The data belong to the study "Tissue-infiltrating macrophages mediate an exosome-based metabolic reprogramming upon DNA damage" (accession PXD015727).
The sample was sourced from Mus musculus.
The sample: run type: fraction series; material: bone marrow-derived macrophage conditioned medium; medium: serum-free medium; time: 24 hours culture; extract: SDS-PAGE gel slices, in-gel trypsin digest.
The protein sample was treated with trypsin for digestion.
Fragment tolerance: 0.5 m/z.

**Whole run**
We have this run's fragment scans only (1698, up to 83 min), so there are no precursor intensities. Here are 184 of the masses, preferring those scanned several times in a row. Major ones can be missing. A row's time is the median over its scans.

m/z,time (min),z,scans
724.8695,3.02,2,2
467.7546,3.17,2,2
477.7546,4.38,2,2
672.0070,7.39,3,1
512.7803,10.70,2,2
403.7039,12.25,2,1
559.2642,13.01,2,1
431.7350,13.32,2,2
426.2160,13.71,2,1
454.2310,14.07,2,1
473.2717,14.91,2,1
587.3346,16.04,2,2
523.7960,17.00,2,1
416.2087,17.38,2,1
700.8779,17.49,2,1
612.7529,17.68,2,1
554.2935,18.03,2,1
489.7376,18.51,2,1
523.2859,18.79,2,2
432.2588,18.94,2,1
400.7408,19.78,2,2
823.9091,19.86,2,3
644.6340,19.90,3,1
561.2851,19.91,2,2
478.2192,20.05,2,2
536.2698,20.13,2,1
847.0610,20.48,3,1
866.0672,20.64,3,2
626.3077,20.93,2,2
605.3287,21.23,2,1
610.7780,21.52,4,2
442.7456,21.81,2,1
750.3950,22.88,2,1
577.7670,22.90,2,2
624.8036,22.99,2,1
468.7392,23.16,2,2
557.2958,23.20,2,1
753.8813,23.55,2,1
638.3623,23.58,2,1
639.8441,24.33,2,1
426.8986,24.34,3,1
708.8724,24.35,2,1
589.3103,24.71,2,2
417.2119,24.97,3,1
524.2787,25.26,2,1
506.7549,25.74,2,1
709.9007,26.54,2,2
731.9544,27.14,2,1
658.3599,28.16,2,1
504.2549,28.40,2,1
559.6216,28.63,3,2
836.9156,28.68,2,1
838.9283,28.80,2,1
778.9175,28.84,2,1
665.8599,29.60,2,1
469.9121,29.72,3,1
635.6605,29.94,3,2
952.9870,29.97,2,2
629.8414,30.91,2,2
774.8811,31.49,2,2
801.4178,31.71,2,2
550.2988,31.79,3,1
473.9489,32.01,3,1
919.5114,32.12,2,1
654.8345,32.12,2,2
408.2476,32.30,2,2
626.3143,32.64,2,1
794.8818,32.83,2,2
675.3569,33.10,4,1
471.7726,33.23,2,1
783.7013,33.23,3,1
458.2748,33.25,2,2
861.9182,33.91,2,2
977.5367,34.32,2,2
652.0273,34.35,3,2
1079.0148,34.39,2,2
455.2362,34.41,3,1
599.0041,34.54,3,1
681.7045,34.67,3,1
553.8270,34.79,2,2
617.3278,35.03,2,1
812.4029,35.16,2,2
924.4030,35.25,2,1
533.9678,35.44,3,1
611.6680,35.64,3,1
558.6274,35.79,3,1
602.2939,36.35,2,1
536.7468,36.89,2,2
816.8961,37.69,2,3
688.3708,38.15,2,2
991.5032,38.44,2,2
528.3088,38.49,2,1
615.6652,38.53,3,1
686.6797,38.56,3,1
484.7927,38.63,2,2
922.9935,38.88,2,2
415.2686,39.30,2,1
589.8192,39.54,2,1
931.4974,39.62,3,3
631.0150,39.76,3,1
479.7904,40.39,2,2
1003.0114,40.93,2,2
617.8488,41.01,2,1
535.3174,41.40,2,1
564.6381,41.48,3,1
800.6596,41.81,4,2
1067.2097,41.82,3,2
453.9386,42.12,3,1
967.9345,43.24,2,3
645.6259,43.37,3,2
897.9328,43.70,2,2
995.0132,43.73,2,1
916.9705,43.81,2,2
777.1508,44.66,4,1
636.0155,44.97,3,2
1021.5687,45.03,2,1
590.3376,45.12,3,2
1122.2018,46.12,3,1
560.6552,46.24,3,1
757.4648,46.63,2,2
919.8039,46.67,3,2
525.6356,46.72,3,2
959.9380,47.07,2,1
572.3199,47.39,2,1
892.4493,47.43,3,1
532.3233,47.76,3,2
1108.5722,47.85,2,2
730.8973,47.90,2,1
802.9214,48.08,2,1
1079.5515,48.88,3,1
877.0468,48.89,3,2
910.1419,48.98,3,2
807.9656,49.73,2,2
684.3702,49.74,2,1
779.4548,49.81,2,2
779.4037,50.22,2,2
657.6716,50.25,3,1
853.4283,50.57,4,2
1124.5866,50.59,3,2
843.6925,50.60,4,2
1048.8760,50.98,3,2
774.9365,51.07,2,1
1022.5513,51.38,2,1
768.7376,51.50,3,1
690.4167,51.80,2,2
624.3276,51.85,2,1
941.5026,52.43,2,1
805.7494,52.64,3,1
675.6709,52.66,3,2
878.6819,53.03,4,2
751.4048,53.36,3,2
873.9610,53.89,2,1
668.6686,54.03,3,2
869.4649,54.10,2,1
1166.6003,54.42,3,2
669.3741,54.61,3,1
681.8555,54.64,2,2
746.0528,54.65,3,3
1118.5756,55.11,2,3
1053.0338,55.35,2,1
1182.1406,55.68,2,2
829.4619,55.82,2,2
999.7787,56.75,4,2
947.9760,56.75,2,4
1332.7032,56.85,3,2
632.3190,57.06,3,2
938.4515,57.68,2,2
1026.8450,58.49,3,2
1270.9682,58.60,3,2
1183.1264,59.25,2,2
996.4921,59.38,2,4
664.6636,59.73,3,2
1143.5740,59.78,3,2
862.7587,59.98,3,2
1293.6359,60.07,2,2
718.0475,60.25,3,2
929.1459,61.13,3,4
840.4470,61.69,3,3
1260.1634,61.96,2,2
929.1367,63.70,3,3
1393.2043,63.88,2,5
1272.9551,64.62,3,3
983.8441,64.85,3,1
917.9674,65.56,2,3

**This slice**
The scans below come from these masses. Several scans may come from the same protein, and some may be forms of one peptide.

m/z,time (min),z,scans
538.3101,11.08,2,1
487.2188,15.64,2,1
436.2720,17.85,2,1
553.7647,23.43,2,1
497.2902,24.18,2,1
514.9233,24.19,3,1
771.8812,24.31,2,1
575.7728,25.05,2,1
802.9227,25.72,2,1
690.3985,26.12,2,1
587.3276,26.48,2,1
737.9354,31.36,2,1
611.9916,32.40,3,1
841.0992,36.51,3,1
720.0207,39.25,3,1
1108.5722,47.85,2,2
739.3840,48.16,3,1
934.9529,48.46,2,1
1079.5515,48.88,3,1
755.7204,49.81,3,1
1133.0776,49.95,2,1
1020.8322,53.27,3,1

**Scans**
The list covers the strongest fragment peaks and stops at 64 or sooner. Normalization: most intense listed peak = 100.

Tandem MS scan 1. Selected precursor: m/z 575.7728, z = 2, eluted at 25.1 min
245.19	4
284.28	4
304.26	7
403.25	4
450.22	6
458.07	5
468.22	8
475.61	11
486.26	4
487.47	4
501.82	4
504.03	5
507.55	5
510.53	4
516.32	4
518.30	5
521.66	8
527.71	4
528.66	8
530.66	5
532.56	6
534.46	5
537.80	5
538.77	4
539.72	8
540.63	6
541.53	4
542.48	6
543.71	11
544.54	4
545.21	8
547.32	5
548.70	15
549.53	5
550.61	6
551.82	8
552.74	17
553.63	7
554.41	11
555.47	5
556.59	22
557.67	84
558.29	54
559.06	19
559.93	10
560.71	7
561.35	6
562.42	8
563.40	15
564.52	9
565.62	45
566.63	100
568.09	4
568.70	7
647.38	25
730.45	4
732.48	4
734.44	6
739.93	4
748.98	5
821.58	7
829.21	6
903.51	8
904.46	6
Assigned peaks: -
Putative peptide: unknown

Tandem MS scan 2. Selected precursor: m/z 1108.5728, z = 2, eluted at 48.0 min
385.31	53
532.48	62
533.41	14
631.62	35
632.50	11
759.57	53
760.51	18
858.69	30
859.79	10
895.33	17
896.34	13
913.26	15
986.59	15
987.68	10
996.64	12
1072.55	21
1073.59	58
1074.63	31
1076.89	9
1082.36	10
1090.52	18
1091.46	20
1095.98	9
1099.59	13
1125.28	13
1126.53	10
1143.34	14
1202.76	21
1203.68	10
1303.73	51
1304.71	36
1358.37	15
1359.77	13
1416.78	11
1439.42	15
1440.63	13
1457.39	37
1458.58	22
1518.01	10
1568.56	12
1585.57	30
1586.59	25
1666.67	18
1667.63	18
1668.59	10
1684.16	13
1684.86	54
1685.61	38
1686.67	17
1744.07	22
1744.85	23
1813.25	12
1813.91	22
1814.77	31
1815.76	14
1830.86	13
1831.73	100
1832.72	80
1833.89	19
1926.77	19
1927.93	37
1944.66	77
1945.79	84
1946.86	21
Assigned peaks:
  385.31 y3
  532.48 y4
  533.41 y4 iso1
  631.62 y5
  632.50 y5 iso1
  759.57 y6
  760.51 y6 iso1
  858.69 y7
  859.79 y7 iso1
  895.33 b8-H2O
  913.26 b8
  986.59 y8
  987.68 y8 iso1
  996.64 b9-H2O
  1073.59 y9
  1074.63 y9 iso1
  1099.59 p-H2O²⁺
  1126.53 b10-NH3
  1143.34 b10
  1202.76 y10
  1203.68 y10 iso1
  1303.73 y11
  1304.71 y11 iso1
  1416.78 y12
  1518.01 y13
  1585.57 b14
  1586.59 b14 iso1
  1684.86 b15
  1744.07 y15
  1813.91 b16-H2O
  1831.73 b16
  1832.72 b16 iso1
Putative peptide: AWTNPETLTESQVQVFLPR
How sure: 0.99

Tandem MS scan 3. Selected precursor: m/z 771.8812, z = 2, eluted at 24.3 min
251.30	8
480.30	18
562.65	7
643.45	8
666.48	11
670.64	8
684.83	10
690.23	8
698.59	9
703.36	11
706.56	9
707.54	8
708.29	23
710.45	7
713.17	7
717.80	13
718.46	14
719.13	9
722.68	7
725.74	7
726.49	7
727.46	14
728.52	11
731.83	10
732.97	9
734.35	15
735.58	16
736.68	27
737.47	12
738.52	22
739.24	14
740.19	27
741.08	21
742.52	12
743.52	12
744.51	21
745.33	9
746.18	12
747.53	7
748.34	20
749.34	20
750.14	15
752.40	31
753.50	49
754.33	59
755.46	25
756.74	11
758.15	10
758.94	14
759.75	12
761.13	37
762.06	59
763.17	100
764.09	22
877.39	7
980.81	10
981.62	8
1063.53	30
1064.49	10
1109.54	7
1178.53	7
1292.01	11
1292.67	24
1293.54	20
Assigned peaks:
  251.30 b2
  480.30 b4
  562.65 y5
  666.48 b5
  703.36 y12²⁺
  747.53 b6-H2O
  748.34 b6-NH3
  763.17 p-H2O²⁺
  877.39 y8
  1063.53 y9
  1064.49 y9 iso1
  1109.54 b9
  1178.53 y10
  1292.67 y11
  1293.54 y11 iso1
Putative peptide: HINDWVSEKTEGK
How sure: 0.99

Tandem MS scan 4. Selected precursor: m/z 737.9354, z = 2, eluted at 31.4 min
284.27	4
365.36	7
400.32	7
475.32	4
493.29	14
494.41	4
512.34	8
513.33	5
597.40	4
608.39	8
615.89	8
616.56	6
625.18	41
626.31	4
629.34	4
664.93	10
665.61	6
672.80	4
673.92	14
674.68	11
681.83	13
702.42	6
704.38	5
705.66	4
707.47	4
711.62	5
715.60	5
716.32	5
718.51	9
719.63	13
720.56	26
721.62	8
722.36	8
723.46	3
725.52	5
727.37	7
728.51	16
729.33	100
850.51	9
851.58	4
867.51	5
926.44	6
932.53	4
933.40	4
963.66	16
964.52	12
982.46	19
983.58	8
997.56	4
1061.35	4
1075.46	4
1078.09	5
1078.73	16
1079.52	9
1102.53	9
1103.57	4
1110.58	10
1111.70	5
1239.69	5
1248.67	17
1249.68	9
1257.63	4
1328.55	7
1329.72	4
Assigned peaks:
  284.27 b3
  365.36 y3
  475.32 y4-H2O
  493.29 y4
  512.34 b5
  597.40 a6
  608.39 y5
  615.89 y11-H2O²⁺
  625.18 b6 or y11²⁺
  664.93 b12²⁺
  681.83 y12²⁺
  718.51 y6-H2O
  722.36 b7-NH3
  723.46 b7-NH3 iso1
  729.33 p-H2O²⁺
  850.51 y7 or b8-NH3
  867.51 b8
  963.66 y8
  982.46 b9
  983.58 b9 iso1
  1078.73 y9
  1110.58 b10
  1111.70 b10 iso1
  1239.69 b11-H2O
  1248.67 y11
  1249.68 y11 iso1
  1257.63 b11
  1328.55 b12
  1329.72 b12 iso1
Putative peptide: IIGIDINKDKFAK
How sure: 0.99

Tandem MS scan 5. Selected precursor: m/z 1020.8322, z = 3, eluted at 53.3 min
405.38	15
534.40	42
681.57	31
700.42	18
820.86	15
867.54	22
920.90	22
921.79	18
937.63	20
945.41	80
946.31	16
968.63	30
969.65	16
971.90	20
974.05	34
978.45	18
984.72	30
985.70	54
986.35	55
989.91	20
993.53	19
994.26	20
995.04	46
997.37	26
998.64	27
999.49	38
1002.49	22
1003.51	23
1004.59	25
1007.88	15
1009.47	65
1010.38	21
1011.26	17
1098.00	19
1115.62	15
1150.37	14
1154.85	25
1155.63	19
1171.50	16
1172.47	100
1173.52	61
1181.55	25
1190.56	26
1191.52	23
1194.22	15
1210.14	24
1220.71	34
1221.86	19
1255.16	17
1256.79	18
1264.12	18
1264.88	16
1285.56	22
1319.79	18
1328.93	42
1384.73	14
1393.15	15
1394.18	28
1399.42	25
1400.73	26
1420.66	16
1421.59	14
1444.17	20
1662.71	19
Assigned peaks:
  405.38 y3
  534.40 y4
  681.57 y5
  700.42 b6
  820.86 y14²⁺
  867.54 y7
  920.90 y16²⁺
  945.41 b16²⁺
  968.63 y8
  969.65 y8 iso1
  978.45 b8
  985.70 y17²⁺
  1098.00 b19²⁺
  1115.62 y9
  1172.47 y10
  1173.52 y10 iso1
  1190.56 b21²⁺
  1220.71 b10
  1221.86 b10 iso1
  1264.12 b22²⁺
  1285.56 y11
  1319.79 b23-H2O²⁺
  1328.93 b23²⁺
  1393.15 b24²⁺
  1420.66 b12
  1421.59 b12 iso1
  1444.17 b25²⁺
Putative peptide: LKLEESYDLETVLQNLGM[Oxidation]TDAFEETR
How sure: 0.99

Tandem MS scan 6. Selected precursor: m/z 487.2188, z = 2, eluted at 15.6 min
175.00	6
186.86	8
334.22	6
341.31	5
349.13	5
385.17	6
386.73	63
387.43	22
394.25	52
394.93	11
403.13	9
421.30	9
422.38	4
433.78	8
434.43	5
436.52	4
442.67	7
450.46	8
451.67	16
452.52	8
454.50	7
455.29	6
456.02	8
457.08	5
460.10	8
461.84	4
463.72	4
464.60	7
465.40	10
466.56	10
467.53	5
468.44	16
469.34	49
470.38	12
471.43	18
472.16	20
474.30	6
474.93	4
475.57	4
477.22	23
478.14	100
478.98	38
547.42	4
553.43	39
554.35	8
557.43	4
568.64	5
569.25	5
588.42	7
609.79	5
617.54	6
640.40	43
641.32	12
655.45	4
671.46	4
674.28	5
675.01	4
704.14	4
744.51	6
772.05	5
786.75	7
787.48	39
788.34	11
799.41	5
Assigned peaks:
  334.22 b3
  394.25 y7²⁺
  403.13 b4-H2O
  421.30 b4
  451.67 y8²⁺
  553.43 y5
  554.35 y5 iso1
  640.40 y6
  641.32 y6 iso1
  787.48 y7
  788.34 y7 iso1
Putative peptide: ADFSGM[Oxidation]TTK
How sure: 0.99

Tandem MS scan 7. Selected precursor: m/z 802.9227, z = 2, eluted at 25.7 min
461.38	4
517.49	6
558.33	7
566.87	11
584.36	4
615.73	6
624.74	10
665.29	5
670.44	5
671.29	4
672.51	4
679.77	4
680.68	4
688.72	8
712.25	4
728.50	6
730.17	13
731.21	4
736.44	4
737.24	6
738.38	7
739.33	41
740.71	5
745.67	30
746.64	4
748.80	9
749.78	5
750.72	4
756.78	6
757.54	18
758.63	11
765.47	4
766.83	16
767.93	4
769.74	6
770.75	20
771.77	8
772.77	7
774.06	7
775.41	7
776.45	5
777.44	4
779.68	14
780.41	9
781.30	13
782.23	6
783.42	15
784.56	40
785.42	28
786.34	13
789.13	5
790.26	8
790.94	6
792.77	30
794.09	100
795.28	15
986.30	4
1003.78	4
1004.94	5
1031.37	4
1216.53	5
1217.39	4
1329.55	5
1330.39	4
Assigned peaks:
  517.49 y4
  566.87 y10²⁺
  584.36 b5-H2O
  624.74 y11²⁺
  730.17 b13²⁺
  745.67 y13²⁺
  790.26 b7
  794.09 p-H2O²⁺
  1216.53 b11
  1217.39 b11 iso1
  1329.55 b12
  1330.39 b12 iso1
Putative peptide: DIEDESTGLKKIEK
How sure: 0.99

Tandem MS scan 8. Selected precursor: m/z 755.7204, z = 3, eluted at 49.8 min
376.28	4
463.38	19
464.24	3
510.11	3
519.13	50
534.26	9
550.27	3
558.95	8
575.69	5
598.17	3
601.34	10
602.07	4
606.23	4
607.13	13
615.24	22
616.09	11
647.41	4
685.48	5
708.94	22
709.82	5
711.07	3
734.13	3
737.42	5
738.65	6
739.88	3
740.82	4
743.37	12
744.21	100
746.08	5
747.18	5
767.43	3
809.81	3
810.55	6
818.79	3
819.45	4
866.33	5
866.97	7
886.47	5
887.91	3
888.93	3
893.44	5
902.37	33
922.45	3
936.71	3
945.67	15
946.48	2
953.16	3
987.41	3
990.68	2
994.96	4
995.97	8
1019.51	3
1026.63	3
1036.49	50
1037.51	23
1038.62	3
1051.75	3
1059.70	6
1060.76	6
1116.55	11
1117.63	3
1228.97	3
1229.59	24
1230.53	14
Assigned peaks:
  376.28 y3
  463.38 y4
  464.24 y4 iso1
  519.13 y9²⁺
  534.26 y5
  558.95 b9²⁺
  615.24 b10²⁺
  647.41 y6
  902.37 y15²⁺ or b15²⁺
  922.45 y8-NH3
  945.67 b16²⁺
  995.97 b17²⁺
  1036.49 y9
  1037.51 y9 iso1
  1116.55 b9
  1117.63 b9 iso1
  1229.59 b10
  1230.53 b10 iso1
Putative peptide: LYGEKTYNFLPEYLASTQK
How sure: 0.99

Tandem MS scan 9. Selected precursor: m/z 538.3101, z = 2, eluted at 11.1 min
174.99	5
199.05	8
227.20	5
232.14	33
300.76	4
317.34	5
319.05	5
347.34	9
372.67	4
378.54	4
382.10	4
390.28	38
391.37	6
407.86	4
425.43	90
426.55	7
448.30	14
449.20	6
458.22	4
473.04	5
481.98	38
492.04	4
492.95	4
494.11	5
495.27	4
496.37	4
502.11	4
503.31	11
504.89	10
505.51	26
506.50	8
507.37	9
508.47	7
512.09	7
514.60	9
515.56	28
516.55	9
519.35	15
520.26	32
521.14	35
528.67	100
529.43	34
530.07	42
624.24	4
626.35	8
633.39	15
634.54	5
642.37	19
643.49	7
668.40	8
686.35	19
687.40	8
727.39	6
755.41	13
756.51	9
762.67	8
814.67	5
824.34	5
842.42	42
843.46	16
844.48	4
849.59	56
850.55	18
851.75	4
Assigned peaks:
  174.99 y1
  227.20 b2
  317.34 y5²⁺
  390.28 y3
  391.37 y3 iso1
  425.43 y7²⁺
  481.98 y8²⁺
  505.51 y4
  506.50 y4 iso1
  633.39 y5
  634.54 y5 iso1
  668.40 b6-H2O
  686.35 b6
  687.40 b6 iso1
  814.67 b7
  849.59 y7
  850.55 y7 iso1
Putative peptide: ILSEKDKSR
How sure: 0.99

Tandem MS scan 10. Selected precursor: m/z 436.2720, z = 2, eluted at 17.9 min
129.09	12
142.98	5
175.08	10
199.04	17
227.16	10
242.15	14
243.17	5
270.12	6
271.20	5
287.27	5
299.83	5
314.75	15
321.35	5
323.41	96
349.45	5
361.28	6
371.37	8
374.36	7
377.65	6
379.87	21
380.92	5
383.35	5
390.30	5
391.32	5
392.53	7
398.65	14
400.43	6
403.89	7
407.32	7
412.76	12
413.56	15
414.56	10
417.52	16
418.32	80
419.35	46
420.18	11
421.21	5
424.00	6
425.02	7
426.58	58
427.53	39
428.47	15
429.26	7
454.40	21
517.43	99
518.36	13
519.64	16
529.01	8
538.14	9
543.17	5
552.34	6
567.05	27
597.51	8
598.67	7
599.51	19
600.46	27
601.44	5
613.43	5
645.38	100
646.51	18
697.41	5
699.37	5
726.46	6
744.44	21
Assigned peaks:
  175.08 y1
  227.16 b2
  287.27 y2-NH3
  323.41 y6²⁺
  361.28 y3
  379.87 y7²⁺
  418.32 y4
  454.40 b4
  517.43 y5
  518.36 y5 iso1
  645.38 y6
  646.51 y6 iso1
  697.41 b7
Putative peptide: IIKVGGER
How sure: 0.99

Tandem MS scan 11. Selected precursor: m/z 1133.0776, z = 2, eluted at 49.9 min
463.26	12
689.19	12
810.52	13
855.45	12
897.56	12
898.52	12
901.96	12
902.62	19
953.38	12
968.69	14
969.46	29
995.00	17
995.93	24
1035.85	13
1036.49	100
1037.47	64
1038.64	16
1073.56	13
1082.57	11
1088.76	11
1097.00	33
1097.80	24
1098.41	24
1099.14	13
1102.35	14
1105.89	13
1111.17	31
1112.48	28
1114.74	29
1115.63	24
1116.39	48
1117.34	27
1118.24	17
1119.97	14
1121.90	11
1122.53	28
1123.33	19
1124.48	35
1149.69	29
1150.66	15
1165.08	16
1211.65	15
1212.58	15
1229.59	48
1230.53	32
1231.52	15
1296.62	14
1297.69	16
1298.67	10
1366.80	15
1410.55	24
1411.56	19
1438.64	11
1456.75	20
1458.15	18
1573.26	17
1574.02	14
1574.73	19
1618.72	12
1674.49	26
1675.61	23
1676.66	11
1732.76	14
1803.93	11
Same neutral mass as scan 8, at another charge and at about the same time. Recurring here: scan 8's b9, b10 and y9.
Assigned peaks:
  463.26 y4 or b4
  810.52 y7
  855.45 b7
  901.96 y15²⁺ or b15²⁺
  969.46 b8
  995.00 y17²⁺
  1036.49 y9
  1037.47 y9 iso1
  1098.41 b9-H2O
  1116.39 b9
  1117.34 b9 iso1
  1149.69 y10
  1150.66 y10 iso1
  1211.65 b10-H2O
  1212.58 b10-NH3
  1229.59 b10
  1230.53 b10 iso1
  1296.62 y11
  1410.55 y12
  1411.56 y12 iso1
  1438.64 b12-NH3
  1618.72 b13
Putative peptide: LYGEKTYNFLPEYLASTQK
How sure: 0.99

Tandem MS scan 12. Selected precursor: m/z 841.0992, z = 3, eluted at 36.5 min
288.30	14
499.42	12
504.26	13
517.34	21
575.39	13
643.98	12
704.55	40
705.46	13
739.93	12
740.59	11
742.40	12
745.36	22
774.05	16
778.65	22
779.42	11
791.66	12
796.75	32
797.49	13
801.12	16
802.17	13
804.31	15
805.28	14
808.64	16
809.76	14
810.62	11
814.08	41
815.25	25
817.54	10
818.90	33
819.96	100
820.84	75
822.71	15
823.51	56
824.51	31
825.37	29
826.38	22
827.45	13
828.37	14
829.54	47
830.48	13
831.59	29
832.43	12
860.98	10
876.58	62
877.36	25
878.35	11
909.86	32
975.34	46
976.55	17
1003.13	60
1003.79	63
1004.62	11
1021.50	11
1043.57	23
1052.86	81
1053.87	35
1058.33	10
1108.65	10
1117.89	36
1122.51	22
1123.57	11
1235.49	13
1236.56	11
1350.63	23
Assigned peaks:
  288.30 y2
  504.26 y4
  517.34 b5
  575.39 y5
  643.98 b12²⁺
  704.55 y6
  705.46 y6 iso1
  739.93 y13²⁺
  774.05 b14²⁺
  778.65 y21³⁺
  796.75 y14²⁺
  823.51 b15²⁺
  860.98 y15²⁺
  876.58 y8
  909.86 b17²⁺
  975.34 y9
  1003.13 y18²⁺
  1043.57 b10
  1052.86 y19²⁺ or b20²⁺
  1117.89 b21²⁺
  1122.51 y10
  1123.57 y10 iso1
  1235.49 y11
  1236.56 y11 iso1
  1350.63 y12
Putative peptide: STTKVGNIEIKDLM[Oxidation]VGDEASELR
How sure: 0.99

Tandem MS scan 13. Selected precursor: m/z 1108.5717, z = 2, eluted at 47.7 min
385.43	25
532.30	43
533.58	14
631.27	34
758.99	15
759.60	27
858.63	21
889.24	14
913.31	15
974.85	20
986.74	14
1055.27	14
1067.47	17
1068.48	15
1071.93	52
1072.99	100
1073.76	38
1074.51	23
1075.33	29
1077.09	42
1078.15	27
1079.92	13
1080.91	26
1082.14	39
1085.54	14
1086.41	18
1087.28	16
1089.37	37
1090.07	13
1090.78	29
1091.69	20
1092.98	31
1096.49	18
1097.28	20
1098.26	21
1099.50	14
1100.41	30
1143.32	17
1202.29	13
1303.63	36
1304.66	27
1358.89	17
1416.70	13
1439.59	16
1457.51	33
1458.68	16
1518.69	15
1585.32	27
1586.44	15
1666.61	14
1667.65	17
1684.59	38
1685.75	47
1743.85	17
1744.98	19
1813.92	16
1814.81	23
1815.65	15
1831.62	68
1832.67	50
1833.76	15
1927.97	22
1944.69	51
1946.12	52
The same precursor as scan 2 and at about the same time. The peaks in common include scan 2's b15, b16, y4, y5, y7, y11, y12 and y15.
Assigned peaks:
  532.30 y4
  631.27 y5
  759.60 y13²⁺ or y6
  858.63 y7
  913.31 b8
  1072.99 y18²⁺
  1143.32 b10
  1202.29 y10 or a11
  1303.63 y11
  1304.66 y11 iso1
  1416.70 y12
  1439.59 b13-H2O
  1457.51 b13
  1458.68 b13 iso1
  1666.61 b15-H2O
  1667.65 b15-NH3
  1684.59 b15
  1685.75 b15 iso1
  1743.85 y15
  1744.98 y15 iso1
  1814.81 b16-NH3
  1815.65 b16-NH3 iso1
  1831.62 b16
  1832.67 b16 iso1
  1944.69 b17
Putative peptide: AWTNPETLTESQVQVFLPR
How sure: 0.99

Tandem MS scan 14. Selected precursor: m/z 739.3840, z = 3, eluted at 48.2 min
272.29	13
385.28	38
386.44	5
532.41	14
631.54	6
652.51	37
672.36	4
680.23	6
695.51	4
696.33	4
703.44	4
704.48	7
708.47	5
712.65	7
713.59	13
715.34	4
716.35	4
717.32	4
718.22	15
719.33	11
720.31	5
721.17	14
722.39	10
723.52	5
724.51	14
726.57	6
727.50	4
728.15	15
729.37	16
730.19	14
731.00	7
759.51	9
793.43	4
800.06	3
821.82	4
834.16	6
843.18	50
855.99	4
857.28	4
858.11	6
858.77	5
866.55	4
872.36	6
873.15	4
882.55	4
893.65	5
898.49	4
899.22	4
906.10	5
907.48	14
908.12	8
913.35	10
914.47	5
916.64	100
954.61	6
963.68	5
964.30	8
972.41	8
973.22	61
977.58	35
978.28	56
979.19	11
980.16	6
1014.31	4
The same neutral mass as scan 2, in a different charge state and at about the same time. Recurring here: scan 2's b8, y3, y4, y5 and y6.
Assigned peaks:
  272.29 y2
  385.28 y3
  386.44 y3 iso1
  532.41 y4
  631.54 y5
  652.51 y11²⁺
  729.37 b13²⁺
  759.51 y6
  793.43 b14²⁺
  843.18 b15²⁺
  907.48 b16-H2O²⁺
  913.35 b8
  914.47 b8 iso1
  916.64 b16²⁺
  973.22 b17²⁺
Putative peptide: AWTNPETLTESQVQVFLPR
How sure: 0.90

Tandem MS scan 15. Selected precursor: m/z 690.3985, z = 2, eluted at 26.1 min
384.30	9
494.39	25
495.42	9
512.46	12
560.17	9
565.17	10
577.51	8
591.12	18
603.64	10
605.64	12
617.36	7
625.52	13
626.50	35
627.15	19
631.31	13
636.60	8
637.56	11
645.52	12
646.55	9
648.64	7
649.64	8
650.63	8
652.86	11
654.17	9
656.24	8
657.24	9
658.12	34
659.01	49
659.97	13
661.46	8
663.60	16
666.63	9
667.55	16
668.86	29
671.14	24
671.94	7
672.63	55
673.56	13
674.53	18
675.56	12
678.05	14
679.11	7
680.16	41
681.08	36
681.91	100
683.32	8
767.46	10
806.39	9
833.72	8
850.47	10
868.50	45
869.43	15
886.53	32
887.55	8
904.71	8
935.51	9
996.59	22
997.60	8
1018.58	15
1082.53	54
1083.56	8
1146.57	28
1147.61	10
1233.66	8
Assigned peaks:
  384.30 b4
  494.39 y4 or b5-H2O
  512.46 b5
  591.12 y11²⁺
  626.50 y12²⁺
  667.55 b7-NH3
  767.46 y7
  850.47 y8-H2O
  868.50 y8
  869.43 y8 iso1
  886.53 b9
  887.55 b9 iso1
  996.59 y9
  997.60 y9 iso1
  1146.57 b11
  1147.61 b11 iso1
  1233.66 b12
Putative peptide: KAALKTASDFISK
How sure: 0.99

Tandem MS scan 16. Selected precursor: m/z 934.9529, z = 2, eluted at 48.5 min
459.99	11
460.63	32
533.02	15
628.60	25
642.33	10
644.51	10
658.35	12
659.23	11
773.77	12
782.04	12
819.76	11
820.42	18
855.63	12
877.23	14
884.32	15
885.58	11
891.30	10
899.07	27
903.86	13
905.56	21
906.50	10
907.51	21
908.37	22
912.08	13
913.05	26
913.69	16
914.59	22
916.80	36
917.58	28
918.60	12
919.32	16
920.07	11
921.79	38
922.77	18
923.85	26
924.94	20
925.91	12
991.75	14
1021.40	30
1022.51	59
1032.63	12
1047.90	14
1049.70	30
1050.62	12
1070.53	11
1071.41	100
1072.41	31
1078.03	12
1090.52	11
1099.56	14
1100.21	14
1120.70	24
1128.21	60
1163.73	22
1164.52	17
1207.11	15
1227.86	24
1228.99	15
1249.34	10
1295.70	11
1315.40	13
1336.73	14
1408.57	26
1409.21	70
Assigned peaks:
  460.63 y4
  644.51 y6
  820.42 b7
  1032.63 y10-NH3
  1049.70 y10
  1050.62 y10 iso1
  1120.70 y11
  1336.73 y13
Putative peptide: [Acetyl]-M[Oxidation]DDLSEANGSFAISLLK
How sure: 0.99

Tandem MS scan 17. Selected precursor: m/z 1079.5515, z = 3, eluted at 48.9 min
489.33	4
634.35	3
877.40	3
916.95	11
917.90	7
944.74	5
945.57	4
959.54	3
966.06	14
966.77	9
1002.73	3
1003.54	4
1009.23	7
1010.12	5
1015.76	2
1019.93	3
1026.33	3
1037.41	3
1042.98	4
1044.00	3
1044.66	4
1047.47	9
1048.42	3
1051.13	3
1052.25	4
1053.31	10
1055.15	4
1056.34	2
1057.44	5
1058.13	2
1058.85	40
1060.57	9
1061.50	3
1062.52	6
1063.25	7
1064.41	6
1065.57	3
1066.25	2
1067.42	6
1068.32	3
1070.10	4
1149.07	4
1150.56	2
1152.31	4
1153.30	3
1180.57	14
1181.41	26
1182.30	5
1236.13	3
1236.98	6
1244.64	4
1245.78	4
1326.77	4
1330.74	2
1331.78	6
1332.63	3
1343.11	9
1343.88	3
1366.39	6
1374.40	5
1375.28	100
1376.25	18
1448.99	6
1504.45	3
Assigned peaks:
  489.33 b4
  634.35 y6
  877.40 b7
  916.95 y25³⁺
  966.06 y26³⁺
  1058.85 y19²⁺
  1066.25 b19²⁺
  1152.31 y21²⁺
  1180.57 y22²⁺ or b21²⁺
  1331.78 y12
  1332.63 y12 iso1
Putative peptide: VLEM[Oxidation]PYQGGELSM[Oxidation]VILLPKDIEDESTGLK
How sure: 0.90

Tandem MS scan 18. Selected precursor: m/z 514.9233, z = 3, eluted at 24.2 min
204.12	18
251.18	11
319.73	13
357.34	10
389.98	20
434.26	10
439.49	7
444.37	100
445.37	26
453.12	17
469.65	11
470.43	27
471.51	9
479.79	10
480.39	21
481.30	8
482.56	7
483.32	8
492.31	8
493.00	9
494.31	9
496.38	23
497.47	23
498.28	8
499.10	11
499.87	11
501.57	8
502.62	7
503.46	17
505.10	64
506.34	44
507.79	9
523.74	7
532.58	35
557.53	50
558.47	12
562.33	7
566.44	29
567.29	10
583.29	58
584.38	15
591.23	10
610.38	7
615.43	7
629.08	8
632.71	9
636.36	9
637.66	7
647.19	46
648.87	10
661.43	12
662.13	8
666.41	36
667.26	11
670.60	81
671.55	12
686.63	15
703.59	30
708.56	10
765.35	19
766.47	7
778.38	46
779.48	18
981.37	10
Same neutral mass as scan 3, in a different charge state and at about the same time. Shared peaks include that scan's b2, b5, y5 and y12²⁺.
Assigned peaks:
  204.12 y2
  251.18 b2
  389.98 y7²⁺
  434.26 y4
  439.49 y8²⁺
  532.58 y9²⁺
  562.33 y5
  647.19 y11²⁺
  661.43 b11-H2O²⁺
  666.41 b5
  667.26 b5 iso1
  670.60 b11²⁺
  703.59 y12²⁺
  765.35 b6
  766.47 b6 iso1
  778.38 y7
  779.48 y7 iso1
  981.37 b8
Putative peptide: HINDWVSEKTEGK
How sure: 0.99

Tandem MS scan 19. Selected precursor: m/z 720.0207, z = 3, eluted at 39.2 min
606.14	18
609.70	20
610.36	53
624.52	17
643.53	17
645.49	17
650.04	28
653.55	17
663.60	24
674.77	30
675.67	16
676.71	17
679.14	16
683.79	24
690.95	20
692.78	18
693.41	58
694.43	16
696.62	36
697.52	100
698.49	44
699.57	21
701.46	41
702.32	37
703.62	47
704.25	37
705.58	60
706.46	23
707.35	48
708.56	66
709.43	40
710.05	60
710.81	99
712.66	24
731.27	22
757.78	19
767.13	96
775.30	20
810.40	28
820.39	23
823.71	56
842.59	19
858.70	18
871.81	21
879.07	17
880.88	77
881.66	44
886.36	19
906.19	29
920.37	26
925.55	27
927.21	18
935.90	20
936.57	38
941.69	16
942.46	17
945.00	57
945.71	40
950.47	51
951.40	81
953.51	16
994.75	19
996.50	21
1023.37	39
Assigned peaks:
  610.36 y6
  650.04 y13²⁺
  674.77 b13²⁺
  693.41 y14²⁺
  697.52 y7
  698.49 y7 iso1
  767.13 y15²⁺
  810.40 y8
  823.71 y16²⁺
  880.88 y17²⁺
  920.37 b18²⁺
  925.55 y9
  945.00 y18²⁺
  994.75 y19²⁺
  996.50 y10
  1023.37 y20²⁺
Putative peptide: LGVQDLFSSSKADLSGM[Oxidation]SGSR
How sure: 0.99

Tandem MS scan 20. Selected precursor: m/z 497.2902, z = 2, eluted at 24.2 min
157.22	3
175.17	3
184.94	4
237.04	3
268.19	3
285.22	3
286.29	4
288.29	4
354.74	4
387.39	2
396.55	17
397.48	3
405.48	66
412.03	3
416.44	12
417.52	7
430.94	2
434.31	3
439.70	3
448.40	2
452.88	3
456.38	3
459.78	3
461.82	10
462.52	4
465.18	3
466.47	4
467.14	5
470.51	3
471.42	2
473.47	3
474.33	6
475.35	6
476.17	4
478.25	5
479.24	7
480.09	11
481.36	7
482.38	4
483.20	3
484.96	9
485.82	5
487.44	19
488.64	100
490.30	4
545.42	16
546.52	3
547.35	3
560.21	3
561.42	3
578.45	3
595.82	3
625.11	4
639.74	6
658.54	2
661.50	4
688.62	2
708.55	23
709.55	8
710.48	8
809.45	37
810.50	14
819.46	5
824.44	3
Assigned peaks:
  175.17 y1
  268.19 b3-H2O
  286.29 b3
  288.29 y2
  396.55 y6-H2O²⁺
  405.48 y6²⁺
  416.44 y3
  461.82 y7²⁺
  488.64 p-H2O²⁺
  545.42 y4
  546.52 y4 iso1
  578.45 b5
  708.55 y5
  709.55 y5 iso1
  809.45 y6
  810.50 y6 iso1
  819.46 b7
Putative peptide: ALTYEKLR
How sure: 0.99

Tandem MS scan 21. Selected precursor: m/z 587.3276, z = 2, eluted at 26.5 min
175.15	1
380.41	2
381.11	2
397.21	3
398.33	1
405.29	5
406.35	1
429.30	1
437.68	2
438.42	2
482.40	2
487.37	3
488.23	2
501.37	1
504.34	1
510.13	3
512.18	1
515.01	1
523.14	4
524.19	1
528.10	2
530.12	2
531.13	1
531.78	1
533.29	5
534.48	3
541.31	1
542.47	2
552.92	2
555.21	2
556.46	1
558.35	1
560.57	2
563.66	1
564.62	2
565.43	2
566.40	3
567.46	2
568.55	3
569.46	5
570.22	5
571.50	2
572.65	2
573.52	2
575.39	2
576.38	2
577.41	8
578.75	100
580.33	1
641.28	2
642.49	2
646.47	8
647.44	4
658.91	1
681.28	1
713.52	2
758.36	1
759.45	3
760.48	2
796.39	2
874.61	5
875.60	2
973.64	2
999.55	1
Assigned peaks:
  397.21 b4-H2O
  405.29 y3
  406.35 y3 iso1
  487.37 y8²⁺
  533.29 y4
  578.75 p-H2O²⁺
  646.47 y5
  647.44 y5 iso1
  759.45 y6
  760.48 y6 iso1
  874.61 y7
  875.60 y7 iso1
Putative peptide: EAVDILKTER
How sure: 0.99

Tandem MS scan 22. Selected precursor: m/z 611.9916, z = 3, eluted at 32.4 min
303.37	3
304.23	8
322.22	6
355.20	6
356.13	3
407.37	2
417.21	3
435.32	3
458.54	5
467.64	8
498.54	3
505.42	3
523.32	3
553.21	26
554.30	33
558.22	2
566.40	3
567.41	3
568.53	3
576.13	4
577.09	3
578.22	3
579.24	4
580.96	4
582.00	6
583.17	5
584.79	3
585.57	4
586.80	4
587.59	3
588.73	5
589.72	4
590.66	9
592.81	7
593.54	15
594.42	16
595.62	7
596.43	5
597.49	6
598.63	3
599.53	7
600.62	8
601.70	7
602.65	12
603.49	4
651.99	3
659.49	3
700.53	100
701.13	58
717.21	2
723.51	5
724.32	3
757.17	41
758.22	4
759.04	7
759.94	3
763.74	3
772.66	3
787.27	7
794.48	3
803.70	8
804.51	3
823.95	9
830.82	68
Assigned peaks:
  304.23 y2
  322.22 b3
  435.32 b4
  467.64 y11³⁺ or b12-H2O³⁺
  554.30 y13³⁺ or b14³⁺
  659.49 y5
  700.53 y11²⁺
  757.17 y12²⁺
  830.82 y13²⁺ or b14²⁺
Putative peptide: SSFLPEEEKKELLER
How sure: 0.99

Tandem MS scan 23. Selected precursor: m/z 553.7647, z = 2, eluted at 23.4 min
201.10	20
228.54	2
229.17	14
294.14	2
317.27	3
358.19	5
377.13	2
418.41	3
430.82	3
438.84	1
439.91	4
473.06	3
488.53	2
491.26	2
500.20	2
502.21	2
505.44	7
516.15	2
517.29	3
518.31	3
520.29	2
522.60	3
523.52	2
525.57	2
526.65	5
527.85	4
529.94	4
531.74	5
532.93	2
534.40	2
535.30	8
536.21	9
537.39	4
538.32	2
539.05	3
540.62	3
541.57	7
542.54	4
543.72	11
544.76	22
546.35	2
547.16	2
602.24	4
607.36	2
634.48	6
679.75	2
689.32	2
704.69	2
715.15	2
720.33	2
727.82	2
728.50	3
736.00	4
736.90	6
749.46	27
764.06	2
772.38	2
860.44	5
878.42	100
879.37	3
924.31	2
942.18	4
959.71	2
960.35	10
Assigned peaks:
  201.10 a2
  229.17 b2
  317.27 y3
  358.19 b3
  418.41 y4
  505.44 y5
  544.76 p-H2O²⁺
  602.24 b5
  634.48 y6
  689.32 b6
  749.46 y7
  772.38 b7-H2O
  860.44 y8-H2O
  878.42 y8
  879.37 y8 iso1
  960.35 b9
Putative peptide: DIEDESTGLK
How sure: 0.99

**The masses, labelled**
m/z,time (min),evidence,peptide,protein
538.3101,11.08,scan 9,ILSEKDKSR,Serpinb8
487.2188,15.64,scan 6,ADFSGM[Oxidation]TTK,Serpinb8
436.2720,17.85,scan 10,IIKVGGER,Actr2
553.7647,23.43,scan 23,DIEDESTGLK,Serpinb1a (or a close relative)
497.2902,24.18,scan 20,ALTYEKLR,Serpinb8
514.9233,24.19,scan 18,HINDWVSEKTEGK,Serpinb8
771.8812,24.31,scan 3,HINDWVSEKTEGK,Serpinb8
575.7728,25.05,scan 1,unlabelled,-
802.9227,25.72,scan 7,DIEDESTGLKKIEK,Serpinb1a
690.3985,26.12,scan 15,KAALKTASDFISK,Gsn
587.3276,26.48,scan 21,EAVDILKTER,Ada
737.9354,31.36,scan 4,IIGIDINKDKFAK,Adh5
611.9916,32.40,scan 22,SSFLPEEEKKELLER,Ada
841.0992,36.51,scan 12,STTKVGNIEIKDLM[Oxidation]VGDEASELR,Actr2
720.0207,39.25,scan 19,LGVQDLFSSSKADLSGM[Oxidation]SGSR,Serpinb1a (or a close relative)
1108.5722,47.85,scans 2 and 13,AWTNPETLTESQVQVFLPR,Serpinb8
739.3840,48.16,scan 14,AWTNPETLTESQVQVFLPR,Serpinb8
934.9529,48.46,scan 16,[Acetyl]-M[Oxidation]DDLSEANGSFAISLLK,Serpinb8
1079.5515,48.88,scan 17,VLEM[Oxidation]PYQGGELSM[Oxidation]VILLPKDIEDESTGLK,Serpinb1a
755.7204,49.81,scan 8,LYGEKTYNFLPEYLASTQK,Serpinb1a
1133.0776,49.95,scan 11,LYGEKTYNFLPEYLASTQK,Serpinb1a
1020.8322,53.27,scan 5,LKLEESYDLETVLQNLGM[Oxidation]TDAFEETR,Serpinb8

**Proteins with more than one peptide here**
- Scans 2, 3, 5, 6, 9, 13, 14, 16, 18 and 20: 7 peptides of Serpin B8 (Serpinb8, O08800). These scans cover residues 1-26, 131-143 and 244-305 of its 374 residues.
- Scans 7, 8, 11, 17, 19 and 23: 5 peptides of Leukocyte elastase inhibitor A (Serpinb1a, Q9D154). These scans cover residues 92-110, 216-248 and 291-311 of its 379 residues. 2 of the peptides could also come from a close relative.
- Scans 10 and 12: 2 peptides of Actin-related protein 2 (Actr2, P61161). These scans cover residues 43-65 and 251-258 of its 394 residues.
- Scans 21 and 22: 2 peptides of Adenosine deaminase (Ada, P03958). These scans cover residues 226-235 and 332-346 of its 352 residues.